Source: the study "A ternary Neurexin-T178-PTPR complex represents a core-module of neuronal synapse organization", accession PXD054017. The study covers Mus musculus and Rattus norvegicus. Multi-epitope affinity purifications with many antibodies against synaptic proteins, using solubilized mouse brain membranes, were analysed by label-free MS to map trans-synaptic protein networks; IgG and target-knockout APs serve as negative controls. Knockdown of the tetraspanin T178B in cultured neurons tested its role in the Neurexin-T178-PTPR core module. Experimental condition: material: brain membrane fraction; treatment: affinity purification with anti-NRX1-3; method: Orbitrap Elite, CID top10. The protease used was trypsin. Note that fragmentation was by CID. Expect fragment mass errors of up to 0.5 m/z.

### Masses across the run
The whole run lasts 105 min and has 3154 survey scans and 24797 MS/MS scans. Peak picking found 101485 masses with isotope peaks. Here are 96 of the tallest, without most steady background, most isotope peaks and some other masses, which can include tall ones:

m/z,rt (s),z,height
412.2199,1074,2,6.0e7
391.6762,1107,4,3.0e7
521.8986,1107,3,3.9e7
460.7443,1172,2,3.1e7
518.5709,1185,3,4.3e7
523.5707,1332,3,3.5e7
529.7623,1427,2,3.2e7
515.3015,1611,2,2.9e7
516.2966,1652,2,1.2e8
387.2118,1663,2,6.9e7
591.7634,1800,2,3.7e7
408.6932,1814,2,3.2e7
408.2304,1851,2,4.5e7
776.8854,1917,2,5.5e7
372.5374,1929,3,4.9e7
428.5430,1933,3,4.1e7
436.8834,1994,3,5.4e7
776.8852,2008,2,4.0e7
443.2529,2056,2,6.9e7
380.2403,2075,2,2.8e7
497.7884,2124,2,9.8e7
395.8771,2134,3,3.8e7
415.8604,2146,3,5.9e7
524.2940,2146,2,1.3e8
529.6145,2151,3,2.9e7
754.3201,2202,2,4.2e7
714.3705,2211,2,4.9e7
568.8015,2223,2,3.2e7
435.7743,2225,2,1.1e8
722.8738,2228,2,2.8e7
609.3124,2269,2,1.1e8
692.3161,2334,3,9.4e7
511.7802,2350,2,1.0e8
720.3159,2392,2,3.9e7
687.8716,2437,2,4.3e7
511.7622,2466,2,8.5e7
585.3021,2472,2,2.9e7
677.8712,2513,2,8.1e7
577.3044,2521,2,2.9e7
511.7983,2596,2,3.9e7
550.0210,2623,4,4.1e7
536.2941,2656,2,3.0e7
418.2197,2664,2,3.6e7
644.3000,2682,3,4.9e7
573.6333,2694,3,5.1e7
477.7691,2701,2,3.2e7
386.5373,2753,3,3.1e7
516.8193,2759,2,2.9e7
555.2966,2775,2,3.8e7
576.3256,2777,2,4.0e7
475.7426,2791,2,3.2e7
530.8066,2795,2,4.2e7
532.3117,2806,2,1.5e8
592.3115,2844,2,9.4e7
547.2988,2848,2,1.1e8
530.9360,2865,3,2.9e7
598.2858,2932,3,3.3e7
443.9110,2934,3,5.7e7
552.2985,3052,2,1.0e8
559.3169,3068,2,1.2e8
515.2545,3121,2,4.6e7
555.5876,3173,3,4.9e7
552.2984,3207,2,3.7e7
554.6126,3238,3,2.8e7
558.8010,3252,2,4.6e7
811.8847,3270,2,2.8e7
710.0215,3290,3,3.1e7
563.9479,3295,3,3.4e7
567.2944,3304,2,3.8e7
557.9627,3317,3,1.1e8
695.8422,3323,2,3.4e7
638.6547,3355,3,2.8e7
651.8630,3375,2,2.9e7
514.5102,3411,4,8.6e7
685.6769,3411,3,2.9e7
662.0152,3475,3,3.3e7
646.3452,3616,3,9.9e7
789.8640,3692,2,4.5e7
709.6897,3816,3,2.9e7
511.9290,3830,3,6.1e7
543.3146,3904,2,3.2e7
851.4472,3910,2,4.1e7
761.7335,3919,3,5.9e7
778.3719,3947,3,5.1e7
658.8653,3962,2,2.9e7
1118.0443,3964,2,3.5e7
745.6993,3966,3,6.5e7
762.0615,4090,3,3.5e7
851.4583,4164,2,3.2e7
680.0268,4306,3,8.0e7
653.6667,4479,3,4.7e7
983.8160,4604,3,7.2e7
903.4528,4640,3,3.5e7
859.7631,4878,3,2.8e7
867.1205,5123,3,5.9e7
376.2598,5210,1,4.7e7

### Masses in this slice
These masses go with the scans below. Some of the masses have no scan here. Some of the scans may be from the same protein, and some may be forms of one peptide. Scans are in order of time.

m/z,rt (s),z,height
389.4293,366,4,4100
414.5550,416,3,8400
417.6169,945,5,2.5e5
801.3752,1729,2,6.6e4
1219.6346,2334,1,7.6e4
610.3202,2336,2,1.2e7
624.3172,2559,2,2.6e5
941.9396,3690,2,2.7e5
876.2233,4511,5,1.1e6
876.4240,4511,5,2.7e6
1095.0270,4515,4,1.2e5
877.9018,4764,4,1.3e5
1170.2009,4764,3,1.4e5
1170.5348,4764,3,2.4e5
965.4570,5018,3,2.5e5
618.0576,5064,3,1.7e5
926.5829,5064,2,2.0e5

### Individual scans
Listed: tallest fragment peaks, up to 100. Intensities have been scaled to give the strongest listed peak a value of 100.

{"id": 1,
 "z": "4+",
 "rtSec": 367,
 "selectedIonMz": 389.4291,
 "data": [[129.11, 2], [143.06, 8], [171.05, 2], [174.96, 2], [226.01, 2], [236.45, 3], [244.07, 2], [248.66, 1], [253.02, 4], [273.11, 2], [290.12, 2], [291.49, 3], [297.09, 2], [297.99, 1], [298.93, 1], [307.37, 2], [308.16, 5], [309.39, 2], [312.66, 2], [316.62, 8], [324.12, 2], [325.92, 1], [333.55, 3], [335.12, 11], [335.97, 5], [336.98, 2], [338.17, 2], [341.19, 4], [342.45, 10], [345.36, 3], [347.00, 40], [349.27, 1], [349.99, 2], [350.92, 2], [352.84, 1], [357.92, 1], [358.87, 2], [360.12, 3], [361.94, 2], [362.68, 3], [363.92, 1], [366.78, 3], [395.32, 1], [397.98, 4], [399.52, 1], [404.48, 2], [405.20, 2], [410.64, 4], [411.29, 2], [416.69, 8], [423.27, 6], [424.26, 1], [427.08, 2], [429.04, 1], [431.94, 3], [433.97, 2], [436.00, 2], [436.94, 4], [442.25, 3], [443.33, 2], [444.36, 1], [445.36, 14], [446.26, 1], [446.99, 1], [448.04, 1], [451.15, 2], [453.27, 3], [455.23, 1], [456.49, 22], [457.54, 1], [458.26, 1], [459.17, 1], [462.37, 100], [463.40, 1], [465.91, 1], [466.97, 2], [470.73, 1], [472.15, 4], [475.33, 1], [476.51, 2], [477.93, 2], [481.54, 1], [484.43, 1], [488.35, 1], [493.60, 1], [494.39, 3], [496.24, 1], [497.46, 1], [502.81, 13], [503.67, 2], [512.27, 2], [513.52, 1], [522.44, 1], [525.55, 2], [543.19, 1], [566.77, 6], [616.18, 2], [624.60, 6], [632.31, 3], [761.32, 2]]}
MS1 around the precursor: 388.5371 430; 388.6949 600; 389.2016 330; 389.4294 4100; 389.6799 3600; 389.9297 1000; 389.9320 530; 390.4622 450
Peptide candidates:
1. GLHDKDKEC[+57.0215]HC[+57.0215]R 0.99
Source protein: Extracellular sulfatase Sulf-1 (Sulf1, Q8K007)
Annotation: 143.06: a2; 174.96: y1; 290.12: b3-H2O; 308.16: b3; 316.62: y4 2+; 335.12: y2; 423.27: b4; 424.26: b4 iso1; 445.36: y6 2+; 462.37: b8 2+ or y10 3+; 472.15: y3; 502.81: y7 2+; 566.77: y8 2+; 632.31: y4

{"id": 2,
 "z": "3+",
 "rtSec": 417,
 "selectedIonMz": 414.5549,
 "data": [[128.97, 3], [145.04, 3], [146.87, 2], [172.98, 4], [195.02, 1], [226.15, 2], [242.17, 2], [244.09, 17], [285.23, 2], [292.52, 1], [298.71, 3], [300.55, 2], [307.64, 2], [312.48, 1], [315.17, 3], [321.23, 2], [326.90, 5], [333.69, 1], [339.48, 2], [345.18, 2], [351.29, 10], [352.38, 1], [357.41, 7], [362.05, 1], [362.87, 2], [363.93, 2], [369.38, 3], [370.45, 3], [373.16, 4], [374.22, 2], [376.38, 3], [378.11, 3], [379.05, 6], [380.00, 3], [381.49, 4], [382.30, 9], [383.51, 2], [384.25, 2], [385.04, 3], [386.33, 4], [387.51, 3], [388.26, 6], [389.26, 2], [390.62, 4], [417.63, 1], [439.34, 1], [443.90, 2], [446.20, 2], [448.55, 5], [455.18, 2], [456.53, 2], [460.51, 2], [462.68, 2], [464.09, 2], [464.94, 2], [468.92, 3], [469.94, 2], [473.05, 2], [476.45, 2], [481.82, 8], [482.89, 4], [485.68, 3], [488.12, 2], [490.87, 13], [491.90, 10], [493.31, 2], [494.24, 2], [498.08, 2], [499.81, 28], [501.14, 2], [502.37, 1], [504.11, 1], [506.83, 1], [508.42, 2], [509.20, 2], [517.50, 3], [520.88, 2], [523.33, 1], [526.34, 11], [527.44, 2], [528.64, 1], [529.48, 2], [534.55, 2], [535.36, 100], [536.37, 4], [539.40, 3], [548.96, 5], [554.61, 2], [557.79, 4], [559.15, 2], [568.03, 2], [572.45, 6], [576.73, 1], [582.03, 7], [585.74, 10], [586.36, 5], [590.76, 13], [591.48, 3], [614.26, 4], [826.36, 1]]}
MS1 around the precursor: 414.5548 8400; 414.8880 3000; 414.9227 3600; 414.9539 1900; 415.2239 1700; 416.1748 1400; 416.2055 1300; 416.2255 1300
Peptide candidates:
1. ATSSHSVAKEPK 0.99
Source protein: Transient receptor potential cation channel subfamily M member 3 (Trpm3, J9SQF3)
Annotation: 145.04: a2; 172.98: b2; 244.09: y2; 351.29: y10-H2O 3+; 373.16: y3; 490.87: b10-H2O 2+; 499.81: b10 2+; 501.14: y4; 526.34: y10-H2O 2+; 535.36: y10 2+; 585.74: y11 2+

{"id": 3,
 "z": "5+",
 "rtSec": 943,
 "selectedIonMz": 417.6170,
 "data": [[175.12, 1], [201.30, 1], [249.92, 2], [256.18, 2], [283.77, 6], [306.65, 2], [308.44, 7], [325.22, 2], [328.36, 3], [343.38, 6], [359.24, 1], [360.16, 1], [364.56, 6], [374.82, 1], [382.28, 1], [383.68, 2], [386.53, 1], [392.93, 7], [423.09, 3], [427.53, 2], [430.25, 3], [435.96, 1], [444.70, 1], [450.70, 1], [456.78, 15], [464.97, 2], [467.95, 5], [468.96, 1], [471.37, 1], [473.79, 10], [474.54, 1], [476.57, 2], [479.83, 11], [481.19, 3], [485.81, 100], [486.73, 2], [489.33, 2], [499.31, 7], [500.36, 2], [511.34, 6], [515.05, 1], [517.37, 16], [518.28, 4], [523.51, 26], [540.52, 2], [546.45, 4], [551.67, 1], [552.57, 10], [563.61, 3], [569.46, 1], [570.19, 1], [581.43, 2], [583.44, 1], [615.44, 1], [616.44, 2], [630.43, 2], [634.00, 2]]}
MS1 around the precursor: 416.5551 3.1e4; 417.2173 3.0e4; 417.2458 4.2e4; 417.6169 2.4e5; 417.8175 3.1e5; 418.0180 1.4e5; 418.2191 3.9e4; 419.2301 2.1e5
Peptide candidates: not identified

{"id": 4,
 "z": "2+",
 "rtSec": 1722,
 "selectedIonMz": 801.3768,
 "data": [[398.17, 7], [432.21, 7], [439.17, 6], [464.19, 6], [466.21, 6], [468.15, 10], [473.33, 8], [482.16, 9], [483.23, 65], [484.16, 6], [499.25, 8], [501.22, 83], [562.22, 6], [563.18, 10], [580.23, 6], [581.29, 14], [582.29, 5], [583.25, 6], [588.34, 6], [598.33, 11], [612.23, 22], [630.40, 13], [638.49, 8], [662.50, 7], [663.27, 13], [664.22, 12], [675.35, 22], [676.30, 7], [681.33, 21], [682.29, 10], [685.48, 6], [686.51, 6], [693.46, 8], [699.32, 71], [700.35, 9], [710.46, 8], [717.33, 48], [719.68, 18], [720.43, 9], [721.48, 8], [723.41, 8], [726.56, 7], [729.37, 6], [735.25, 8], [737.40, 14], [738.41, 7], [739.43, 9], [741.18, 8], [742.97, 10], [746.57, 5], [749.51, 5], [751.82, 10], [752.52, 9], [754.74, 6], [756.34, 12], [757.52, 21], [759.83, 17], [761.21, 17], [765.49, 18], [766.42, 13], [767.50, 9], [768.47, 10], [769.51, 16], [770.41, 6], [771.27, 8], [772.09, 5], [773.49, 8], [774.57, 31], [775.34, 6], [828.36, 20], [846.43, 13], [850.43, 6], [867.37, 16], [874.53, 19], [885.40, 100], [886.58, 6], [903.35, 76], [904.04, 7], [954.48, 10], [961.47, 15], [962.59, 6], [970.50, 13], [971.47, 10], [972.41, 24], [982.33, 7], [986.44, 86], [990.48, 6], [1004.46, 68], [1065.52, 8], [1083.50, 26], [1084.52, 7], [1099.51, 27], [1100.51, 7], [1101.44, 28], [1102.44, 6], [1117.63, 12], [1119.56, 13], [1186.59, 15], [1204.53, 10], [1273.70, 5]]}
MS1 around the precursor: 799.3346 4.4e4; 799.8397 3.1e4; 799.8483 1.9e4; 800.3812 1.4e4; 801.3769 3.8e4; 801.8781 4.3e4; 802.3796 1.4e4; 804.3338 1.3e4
Peptide candidates:
1. VDNSS[-18.0106]LTGESEPQTR 0.40
2. VDNS[-18.0106]SLTGESEPQTR 0.25
3. VD[-18.0106]NSSLTGESEPQTR 0.20
Positional isomers that this scan does not fully resolve.
Source protein: Sodium/potassium-transporting ATPase subunit alpha-3 (Atp1a3, Q6PIC6) (or a close relative)
Annotation, taking the likeliest candidate: 398.17: b4-H2O; 468.15: b5-NH3; 483.23: y4-H2O; 501.22: y4; 580.23: b6-H2O; 581.29: b6-NH3; 582.29: b6-NH3 iso1; 598.33: b6; 630.40: y5; 681.33: b7-H2O; 699.32: b7; 717.33: y6; 751.82: y14 2+; 756.34: b8; 828.36: y7-H2O; 846.43: y7; 867.37: b9-H2O; 885.40: b9; 886.58: b9 iso1; 903.35: y8; 954.48: b10-H2O; 972.41: b10; 1004.46: y9; 1083.50: b11-H2O; 1099.51: y10-H2O; 1101.44: b11; 1102.44: b11 iso1; 1117.63: y10; 1186.59: y11; 1273.70: y12

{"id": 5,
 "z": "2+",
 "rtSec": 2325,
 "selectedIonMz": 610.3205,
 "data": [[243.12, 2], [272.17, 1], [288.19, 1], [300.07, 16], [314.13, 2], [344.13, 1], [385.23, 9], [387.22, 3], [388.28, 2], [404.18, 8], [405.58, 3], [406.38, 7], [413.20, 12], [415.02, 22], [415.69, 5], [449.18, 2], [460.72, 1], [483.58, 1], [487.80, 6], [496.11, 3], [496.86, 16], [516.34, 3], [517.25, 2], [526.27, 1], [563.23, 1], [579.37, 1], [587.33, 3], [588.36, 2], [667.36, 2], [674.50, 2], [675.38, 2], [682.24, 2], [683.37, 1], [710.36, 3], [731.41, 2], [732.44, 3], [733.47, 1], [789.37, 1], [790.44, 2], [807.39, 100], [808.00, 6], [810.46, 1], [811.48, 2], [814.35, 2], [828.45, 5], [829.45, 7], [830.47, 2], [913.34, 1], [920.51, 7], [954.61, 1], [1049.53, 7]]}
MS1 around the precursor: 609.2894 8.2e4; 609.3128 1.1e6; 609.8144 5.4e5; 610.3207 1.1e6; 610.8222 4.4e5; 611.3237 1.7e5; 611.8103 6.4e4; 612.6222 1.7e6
Peptide candidates:
1. VAEIPFNSTNK 0.99
Source protein: Sodium/potassium-transporting ATPase subunit alpha-3 (Atp1a3, Q6PIC6) (or a close relative)
Annotation: 300.07: b3; 385.23: a4; 404.18: y7 2+; 413.20: b4; 449.18: y4; 516.34: y9-H2O 2+; 710.36: y6; 807.39: y7; 920.51: y8; 1049.53: y9

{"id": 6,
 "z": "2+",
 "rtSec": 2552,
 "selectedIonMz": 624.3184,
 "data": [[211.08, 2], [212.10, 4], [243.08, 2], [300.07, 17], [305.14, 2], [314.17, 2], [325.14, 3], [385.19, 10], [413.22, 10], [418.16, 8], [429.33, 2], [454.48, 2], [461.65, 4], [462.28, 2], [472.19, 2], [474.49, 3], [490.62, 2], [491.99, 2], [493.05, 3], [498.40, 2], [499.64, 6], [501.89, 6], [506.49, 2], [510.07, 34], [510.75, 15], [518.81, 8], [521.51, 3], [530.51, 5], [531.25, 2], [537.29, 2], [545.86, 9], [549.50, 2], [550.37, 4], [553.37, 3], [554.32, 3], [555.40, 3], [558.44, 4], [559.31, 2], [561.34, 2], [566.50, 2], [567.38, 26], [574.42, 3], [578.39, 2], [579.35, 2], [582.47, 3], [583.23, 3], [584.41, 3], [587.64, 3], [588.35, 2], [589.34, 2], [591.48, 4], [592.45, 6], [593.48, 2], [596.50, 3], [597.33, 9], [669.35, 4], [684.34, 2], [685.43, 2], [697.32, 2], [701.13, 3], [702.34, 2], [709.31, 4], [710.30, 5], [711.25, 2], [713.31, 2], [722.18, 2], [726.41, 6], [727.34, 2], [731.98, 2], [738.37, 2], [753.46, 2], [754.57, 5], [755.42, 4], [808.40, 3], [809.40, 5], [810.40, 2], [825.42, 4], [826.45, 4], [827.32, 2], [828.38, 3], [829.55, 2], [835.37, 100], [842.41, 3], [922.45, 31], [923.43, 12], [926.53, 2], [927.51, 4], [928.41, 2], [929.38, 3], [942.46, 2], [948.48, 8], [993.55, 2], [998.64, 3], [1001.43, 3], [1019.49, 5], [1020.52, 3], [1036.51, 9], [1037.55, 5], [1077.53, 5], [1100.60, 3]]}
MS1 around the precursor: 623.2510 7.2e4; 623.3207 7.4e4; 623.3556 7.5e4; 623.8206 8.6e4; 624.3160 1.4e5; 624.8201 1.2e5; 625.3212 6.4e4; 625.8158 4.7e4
Compared with scan 5, the neutral mass is about 28.00 Da heavier. Shared peaks include scan 5's b3 and b4. Shifted by that mass, divided by the ion's charge: scan 5's y6 to 738.37, y7 to 835.37, y7 2+ to 418.16, y8 to 948.48, y9 to 1077.53.
Peptide candidates:
1. VAEIPFNS[+27.9949]TNK 0.50
2. VAEIPFNST[+27.9949]NK 0.30
3. VAEIPFNSTNK[+27.9949] 0.05
Positional isomers that this scan does not fully resolve.
Source protein: Sodium/potassium-transporting ATPase subunit alpha-3 (Atp1a3, Q6PIC6) (or a close relative)
Annotation, taking the likeliest candidate: 300.07: b3; 385.19: a4; 413.22: b4; 418.16: y7 2+; 738.37: y6; 835.37: y7; 948.48: y8; 1077.53: y9

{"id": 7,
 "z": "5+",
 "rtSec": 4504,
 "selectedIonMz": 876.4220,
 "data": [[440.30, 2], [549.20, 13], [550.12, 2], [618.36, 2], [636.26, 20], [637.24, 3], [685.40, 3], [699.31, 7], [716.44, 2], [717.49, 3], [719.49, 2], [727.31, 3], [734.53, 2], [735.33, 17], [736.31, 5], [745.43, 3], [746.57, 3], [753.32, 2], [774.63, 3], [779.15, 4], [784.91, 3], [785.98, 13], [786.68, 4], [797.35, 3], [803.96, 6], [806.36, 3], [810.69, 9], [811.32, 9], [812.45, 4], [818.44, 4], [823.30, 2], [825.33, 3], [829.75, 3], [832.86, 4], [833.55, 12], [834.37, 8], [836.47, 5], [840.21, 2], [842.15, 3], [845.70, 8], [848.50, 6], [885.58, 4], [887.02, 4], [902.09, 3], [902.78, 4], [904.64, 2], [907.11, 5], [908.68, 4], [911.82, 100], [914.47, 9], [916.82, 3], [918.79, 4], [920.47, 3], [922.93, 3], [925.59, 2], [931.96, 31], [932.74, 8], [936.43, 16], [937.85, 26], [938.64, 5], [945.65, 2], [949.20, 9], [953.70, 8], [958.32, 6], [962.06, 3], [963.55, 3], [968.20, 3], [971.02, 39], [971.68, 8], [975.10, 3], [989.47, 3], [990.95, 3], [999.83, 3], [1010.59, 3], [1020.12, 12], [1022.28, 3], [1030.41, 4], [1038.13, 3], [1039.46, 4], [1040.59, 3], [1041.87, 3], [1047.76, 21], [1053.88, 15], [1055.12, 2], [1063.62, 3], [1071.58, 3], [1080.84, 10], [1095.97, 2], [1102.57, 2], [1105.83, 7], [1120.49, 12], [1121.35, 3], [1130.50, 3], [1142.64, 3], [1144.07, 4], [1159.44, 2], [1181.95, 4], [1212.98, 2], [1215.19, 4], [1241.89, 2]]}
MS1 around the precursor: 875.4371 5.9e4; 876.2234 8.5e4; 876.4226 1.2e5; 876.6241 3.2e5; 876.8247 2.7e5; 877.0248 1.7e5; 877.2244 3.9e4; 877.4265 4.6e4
Peptide candidates:
1. LWDFRDPSIHSVN[+0.9840]VFQGHTDTVTSAVFTVGDNVVSGSDDR 0.40
2. LWDFRDPSIHSVNVFQGHTDTVTSAVFTVGDNVVSGSDDR selected as M+1 0.25
3. LWDFRDPSIHSVNVFQGHTDTVTSAVFTVGDN[+0.9840]VVSGSDDR 0.10
4. LWDFRDPSIHSVNVFQ[+0.9840]GHTDTVTSAVFTVGDNVVSGSDDR 0.05
Source protein: WD repeat-containing protein 37 (Wdr37, Q8CBE3)
Annotation, taking the likeliest candidate: 549.20: y5; 550.12: y5 iso1; 636.26: y6; 637.24: y6 iso1; 735.33: y7; 736.31: y7 iso1; 914.47: b24 3+; 971.02: b26 3+; 1020.12: b27 3+; 1053.88: b28 3+; 1120.49: y11; 1121.35: y11 iso1; 1130.50: b9

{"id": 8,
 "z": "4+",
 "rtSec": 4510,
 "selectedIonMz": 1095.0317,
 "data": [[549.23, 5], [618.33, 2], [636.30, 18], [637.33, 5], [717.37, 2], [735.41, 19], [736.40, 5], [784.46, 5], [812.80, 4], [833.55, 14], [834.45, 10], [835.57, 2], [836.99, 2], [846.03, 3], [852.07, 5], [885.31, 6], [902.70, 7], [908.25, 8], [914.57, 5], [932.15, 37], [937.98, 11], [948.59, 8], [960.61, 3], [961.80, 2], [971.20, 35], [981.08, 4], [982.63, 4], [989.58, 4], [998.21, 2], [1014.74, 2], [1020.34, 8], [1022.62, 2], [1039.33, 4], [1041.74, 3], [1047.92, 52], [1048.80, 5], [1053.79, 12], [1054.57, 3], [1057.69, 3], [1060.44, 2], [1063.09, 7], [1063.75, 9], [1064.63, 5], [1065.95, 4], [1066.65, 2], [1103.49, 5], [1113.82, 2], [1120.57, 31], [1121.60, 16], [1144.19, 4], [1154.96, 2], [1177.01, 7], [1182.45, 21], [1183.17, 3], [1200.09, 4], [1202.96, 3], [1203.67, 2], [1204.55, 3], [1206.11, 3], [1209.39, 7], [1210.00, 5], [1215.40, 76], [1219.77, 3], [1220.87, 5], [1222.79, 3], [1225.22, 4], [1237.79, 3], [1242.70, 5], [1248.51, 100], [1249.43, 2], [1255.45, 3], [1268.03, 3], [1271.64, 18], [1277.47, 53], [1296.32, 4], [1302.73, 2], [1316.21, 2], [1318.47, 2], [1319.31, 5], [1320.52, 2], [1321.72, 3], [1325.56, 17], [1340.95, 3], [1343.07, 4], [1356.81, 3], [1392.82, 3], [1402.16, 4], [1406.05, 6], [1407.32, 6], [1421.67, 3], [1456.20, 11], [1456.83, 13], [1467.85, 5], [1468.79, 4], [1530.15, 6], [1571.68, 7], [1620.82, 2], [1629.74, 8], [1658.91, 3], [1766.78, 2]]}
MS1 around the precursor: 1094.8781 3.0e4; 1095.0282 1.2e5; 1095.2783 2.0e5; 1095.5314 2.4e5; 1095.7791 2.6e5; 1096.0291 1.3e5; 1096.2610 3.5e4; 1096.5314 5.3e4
Peptide candidates:
1. LWDFRDPSIHSVNVFQGHTDTVTSAVFTVGDNVVSGSDDR 0.98
Source protein: WD repeat-containing protein 37 (Wdr37, Q8CBE3)
Annotation: 549.23: y5; 618.33: y6-H2O; 636.30: y6; 637.33: y6 iso1; 717.37: y7-H2O; 735.41: y7; 736.40: y7 iso1; 833.55: b6; 834.45: y8; 835.57: y8 iso1; 948.59: y9; 971.20: b26 3+; 1053.79: b28 3+; 1103.49: y11-NH3; 1120.57: y11; 1215.40: b33 3+; 1219.77: y12; 1456.20: b26 2+; 1467.85: y14; 1468.79: y14 iso1; 1629.74: b29 2+

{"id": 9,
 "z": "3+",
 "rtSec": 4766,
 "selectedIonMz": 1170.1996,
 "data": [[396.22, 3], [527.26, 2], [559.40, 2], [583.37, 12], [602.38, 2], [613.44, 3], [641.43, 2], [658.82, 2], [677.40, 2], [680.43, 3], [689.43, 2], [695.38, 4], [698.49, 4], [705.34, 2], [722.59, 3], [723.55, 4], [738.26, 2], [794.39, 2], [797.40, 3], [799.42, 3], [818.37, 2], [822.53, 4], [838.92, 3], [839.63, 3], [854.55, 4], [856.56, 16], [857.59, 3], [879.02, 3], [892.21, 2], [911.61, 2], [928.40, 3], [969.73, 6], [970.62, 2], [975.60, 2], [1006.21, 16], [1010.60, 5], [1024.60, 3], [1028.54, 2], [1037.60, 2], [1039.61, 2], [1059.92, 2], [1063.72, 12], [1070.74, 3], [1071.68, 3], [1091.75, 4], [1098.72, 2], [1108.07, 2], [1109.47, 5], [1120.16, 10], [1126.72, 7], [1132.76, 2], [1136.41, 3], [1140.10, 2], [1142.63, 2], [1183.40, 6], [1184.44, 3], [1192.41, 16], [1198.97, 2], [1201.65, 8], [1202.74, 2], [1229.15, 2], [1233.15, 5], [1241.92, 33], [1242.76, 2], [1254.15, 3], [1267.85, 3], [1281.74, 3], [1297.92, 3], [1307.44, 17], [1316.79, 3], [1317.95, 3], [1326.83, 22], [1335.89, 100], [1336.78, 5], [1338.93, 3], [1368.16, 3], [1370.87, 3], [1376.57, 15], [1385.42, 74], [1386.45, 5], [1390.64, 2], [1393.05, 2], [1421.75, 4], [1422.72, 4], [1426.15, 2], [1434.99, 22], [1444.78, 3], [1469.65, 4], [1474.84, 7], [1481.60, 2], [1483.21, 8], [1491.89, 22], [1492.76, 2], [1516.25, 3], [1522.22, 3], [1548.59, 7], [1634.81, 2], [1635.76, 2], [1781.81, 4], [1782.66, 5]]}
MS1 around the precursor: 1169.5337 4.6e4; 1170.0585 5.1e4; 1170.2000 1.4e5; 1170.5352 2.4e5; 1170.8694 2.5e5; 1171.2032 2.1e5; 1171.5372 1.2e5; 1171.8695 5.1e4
Peptide candidates:
1. YSYLNVVGMVGSIDNDFC[+57.0215]GTDMTIGTDSALHR 0.99
Source protein: ATP-dependent 6-phosphofructokinase, platelet type (Pfkp, Q9WUA3)
Annotation: 527.26: b4; 583.37: y5; 641.43: b5; 680.43: y6-H2O; 698.49: y6; 799.42: y7; 839.63: b7; 856.56: y8; 857.59: y8 iso1; 969.73: y9; 970.62: y9 iso1; 1006.21: y18 2+; 1010.60: b9-NH3; 1063.72: y19 2+; 1070.74: y10; 1120.16: y20 2+; 1126.72: b10; 1192.41: y22 2+; 1201.65: y11; 1202.74: y11 iso1; 1241.92: y23 2+; 1307.44: y24 2+; 1316.79: y12; 1317.95: y12 iso1; 1326.83: y25-H2O 2+; 1335.89: y25 2+; 1376.57: y26-H2O 2+ or y26-NH3 2+; 1385.42: y26 2+; 1434.99: y27 2+; 1474.84: y14; 1491.89: y28 2+; 1634.81: y15; 1635.76: y15 iso1; 1781.81: y16; 1782.66: y16 iso1

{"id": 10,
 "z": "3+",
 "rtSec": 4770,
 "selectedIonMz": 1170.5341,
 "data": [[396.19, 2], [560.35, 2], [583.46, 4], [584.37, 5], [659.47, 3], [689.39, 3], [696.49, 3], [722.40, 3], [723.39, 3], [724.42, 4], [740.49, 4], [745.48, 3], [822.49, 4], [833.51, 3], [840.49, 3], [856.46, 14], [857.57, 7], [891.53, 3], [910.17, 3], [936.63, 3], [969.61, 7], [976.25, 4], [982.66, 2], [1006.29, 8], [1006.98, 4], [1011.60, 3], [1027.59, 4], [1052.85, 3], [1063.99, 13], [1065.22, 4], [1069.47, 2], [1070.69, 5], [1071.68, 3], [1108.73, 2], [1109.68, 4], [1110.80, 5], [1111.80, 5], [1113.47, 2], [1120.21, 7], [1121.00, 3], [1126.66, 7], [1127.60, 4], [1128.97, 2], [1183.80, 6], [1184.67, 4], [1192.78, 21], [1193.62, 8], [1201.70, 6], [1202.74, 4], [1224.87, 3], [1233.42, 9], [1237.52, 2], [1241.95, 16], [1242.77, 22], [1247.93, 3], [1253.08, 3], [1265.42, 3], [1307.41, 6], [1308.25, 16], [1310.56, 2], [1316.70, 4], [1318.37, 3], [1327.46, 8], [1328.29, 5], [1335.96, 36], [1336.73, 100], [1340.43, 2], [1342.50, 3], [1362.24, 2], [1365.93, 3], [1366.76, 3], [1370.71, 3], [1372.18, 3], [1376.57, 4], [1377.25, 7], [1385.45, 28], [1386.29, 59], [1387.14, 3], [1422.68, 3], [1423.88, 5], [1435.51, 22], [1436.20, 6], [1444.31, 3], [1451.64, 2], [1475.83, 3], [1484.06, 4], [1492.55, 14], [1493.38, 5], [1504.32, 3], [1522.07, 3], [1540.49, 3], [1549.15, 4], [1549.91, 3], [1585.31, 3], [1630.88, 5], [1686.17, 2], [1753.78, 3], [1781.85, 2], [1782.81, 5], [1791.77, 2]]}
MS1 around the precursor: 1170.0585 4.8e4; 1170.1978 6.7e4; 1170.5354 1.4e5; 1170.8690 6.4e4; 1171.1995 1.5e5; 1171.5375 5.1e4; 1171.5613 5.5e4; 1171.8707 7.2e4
Relative to scan 9, the neutral mass is about 1.00 Da heavier. Shared peaks include that scan's y11, y12, y16, y19 2+, y22 2+, y23 2+, y25 2+ and y26 2+.
Peptide candidates:
1. YSYLNVVGMVGSIDN[+0.9840]DFC[+57.0215]GTDMTIGTDSALHR 0.75
Source protein: ATP-dependent 6-phosphofructokinase, platelet type (Pfkp, Q9WUA3), if the peptide is right
Annotation: 396.19: b3-H2O; 583.46: y5; 722.40: b6-H2O; 740.49: b6; 856.46: y8; 857.57: y8 iso1; 969.61: y9; 1027.59: b9; 1063.99: y19 2+; 1070.69: y10; 1071.68: y10 iso1; 1126.66: b10; 1127.60: b10 iso1; 1192.78: y22 2+; 1201.70: y11; 1202.74: y11 iso1; 1233.42: y23-H2O 2+; 1241.95: y23 2+; 1316.70: y12; 1327.46: b24 2+ or y25-H2O 2+; 1335.96: y25 2+; 1366.76: b13-NH3; 1385.45: y26 2+; 1435.51: y27 2+; 1492.55: y28 2+; 1781.85: y16

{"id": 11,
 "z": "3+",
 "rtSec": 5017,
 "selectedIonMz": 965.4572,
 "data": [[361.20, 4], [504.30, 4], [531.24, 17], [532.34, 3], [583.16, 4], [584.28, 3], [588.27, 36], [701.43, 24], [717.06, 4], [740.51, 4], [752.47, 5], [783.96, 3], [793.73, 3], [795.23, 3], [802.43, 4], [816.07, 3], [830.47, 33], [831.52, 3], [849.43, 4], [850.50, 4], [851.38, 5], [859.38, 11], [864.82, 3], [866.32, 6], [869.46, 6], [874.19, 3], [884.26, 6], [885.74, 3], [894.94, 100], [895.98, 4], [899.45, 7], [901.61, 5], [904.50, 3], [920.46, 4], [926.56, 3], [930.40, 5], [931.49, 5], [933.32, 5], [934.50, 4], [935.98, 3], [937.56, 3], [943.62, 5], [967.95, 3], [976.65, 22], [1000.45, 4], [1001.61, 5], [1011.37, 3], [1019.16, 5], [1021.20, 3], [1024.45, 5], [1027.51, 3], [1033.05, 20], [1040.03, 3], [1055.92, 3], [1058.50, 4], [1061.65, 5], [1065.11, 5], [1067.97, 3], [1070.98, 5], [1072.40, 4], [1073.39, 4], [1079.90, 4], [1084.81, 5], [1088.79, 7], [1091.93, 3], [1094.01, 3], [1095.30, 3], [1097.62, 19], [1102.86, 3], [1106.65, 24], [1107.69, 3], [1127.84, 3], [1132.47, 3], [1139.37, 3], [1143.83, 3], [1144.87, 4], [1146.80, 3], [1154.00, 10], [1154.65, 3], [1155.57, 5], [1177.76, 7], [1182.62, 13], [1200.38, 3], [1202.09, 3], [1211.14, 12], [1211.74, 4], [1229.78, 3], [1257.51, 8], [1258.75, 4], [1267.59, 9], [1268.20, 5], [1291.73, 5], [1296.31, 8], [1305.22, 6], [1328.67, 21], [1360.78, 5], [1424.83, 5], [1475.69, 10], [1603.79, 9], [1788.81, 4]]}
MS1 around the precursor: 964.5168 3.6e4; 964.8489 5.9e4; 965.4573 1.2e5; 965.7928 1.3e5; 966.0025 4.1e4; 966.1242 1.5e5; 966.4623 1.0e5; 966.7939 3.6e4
Peptide candidates:
1. [+27.9949]-EQPLDEEMKEAFQNAYLELGGLGER 0.55
2. EQPLDEEMK[+27.9949]EAFQNAYLELGGLGER 0.10
Positional isomers that this scan does not fully resolve.
Source protein: Sodium/potassium-transporting ATPase subunit alpha-3 (Atp1a3, Q6PIC6), if the peptide is right
Annotation, taking the likeliest candidate: 361.20: y3; 531.24: y5; 532.34: y5 iso1; 588.27: y6; 701.43: y7; 783.96: y14 2+; 802.43: b13 2+; 830.47: y8; 831.52: y8 iso1; 859.38: b14 2+; 869.46: b7; 894.94: b15 2+; 926.56: y9-NH3; 943.62: y9; 976.65: b16 2+; 1000.45: b8; 1033.05: b17 2+; 1097.62: b18 2+; 1106.65: y10; 1107.69: y10 iso1; 1154.00: b19 2+; 1177.76: y11; 1182.62: b20 2+; 1211.14: b21 2+; 1257.51: b10; 1267.59: b22 2+; 1291.73: y12; 1305.22: y23 2+; 1328.67: b11; 1475.69: b12; 1603.79: b13; 1788.81: b15

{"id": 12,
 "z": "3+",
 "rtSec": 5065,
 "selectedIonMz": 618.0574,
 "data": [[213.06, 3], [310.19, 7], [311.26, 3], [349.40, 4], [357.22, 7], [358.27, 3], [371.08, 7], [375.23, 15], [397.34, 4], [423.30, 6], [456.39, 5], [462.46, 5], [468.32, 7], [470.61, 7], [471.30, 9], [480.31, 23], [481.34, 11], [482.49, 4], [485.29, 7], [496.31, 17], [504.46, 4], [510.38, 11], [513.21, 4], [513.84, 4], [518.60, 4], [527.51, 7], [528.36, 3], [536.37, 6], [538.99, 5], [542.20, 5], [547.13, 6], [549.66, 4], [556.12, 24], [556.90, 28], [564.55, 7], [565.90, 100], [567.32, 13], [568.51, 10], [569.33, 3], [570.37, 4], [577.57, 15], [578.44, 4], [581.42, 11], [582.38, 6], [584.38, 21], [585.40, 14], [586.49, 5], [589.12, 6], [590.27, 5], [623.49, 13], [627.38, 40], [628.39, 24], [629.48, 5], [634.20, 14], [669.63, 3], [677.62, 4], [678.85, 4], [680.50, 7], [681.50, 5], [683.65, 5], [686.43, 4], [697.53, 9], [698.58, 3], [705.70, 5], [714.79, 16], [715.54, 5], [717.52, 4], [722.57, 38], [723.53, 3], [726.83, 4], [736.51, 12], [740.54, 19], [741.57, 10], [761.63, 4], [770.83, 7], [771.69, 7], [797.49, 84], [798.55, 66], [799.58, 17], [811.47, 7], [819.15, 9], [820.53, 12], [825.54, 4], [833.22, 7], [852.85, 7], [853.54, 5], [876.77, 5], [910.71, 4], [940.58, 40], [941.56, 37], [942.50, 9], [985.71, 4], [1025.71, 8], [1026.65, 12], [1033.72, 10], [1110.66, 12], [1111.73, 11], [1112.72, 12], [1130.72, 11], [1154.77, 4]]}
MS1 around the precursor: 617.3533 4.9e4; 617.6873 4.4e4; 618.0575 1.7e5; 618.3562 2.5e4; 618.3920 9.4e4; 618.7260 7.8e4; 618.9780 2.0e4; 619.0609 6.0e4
Peptide candidates:
1. VILGILLPPSILSLEFK 0.99
Source protein: Transient receptor potential cation channel subfamily M member 3 (Trpm3, J9SQF3)
Annotation: 213.06: b2; 423.30: y3; 496.31: b5; 536.37: y4; 556.90: y10-H2O 2+; 565.90: y10 2+; 581.42: a6; 623.49: y5; 722.57: b7; 723.53: b7 iso1; 736.51: y6; 820.53: y15 2+; 1033.72: y9; 1112.72: y10-H2O; 1130.72: y10

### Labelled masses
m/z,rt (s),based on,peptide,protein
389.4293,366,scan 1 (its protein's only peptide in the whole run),GLHDKDKEC[+57.0215]HC[+57.0215]R,Sulf1 (rests on one peptide)
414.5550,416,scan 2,ATSSHSVAKEPK,Trpm3
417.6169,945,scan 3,unlabelled,-
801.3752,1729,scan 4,VDNSS[-18.0106]LTGESEPQTR (site uncertain),Atp1a3 (or a close relative)
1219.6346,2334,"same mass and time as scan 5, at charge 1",VAEIPFNSTNK,Atp1a3 (or a close relative)
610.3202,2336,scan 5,VAEIPFNSTNK,Atp1a3 (or a close relative)
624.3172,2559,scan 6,VAEIPFNS[+27.9949]TNK (site uncertain),Atp1a3 (or a close relative)
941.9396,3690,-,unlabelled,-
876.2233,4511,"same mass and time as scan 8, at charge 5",LWDFRDPSIHSVNVFQGHTDTVTSAVFTVGDNVVSGSDDR,Wdr37
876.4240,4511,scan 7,LWDFRDPSIHSVN[+0.9840]VFQGHTDTVTSAVFTVGDNVVSGSDDR (modification uncertain),Wdr37
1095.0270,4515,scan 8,LWDFRDPSIHSVNVFQGHTDTVTSAVFTVGDNVVSGSDDR,Wdr37
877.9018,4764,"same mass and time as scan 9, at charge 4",YSYLNVVGMVGSIDNDFC[+57.0215]GTDMTIGTDSALHR,Pfkp
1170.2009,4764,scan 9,YSYLNVVGMVGSIDNDFC[+57.0215]GTDMTIGTDSALHR,Pfkp
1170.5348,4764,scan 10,YSYLNVVGMVGSIDN[+0.9840]DFC[+57.0215]GTDMTIGTDSALHR (uncertain),"Pfkp, if the peptide is right"
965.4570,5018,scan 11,[+27.9949]-EQPLDEEMKEAFQNAYLELGGLGER (uncertain),"Atp1a3, if the peptide is right"
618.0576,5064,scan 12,VILGILLPPSILSLEFK,Trpm3
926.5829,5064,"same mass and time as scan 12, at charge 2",VILGILLPPSILSLEFK,Trpm3

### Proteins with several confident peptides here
- Scans 2 and 12: 2 peptides of Transient receptor potential cation channel subfamily M member 3 (Trpm3, J9SQF3). These scans cover residues 800-816 and 1392-1403 of its 1732 residues.
- Scans 4, 5 and 6: 2 peptides of Sodium/potassium-transporting ATPase subunit alpha-3 (Atp1a3, Q6PIC6). These scans cover residues 203-217 and 467-477 of its 1013 residues. Each could also come from a close relative. Scan 11 may belong here too.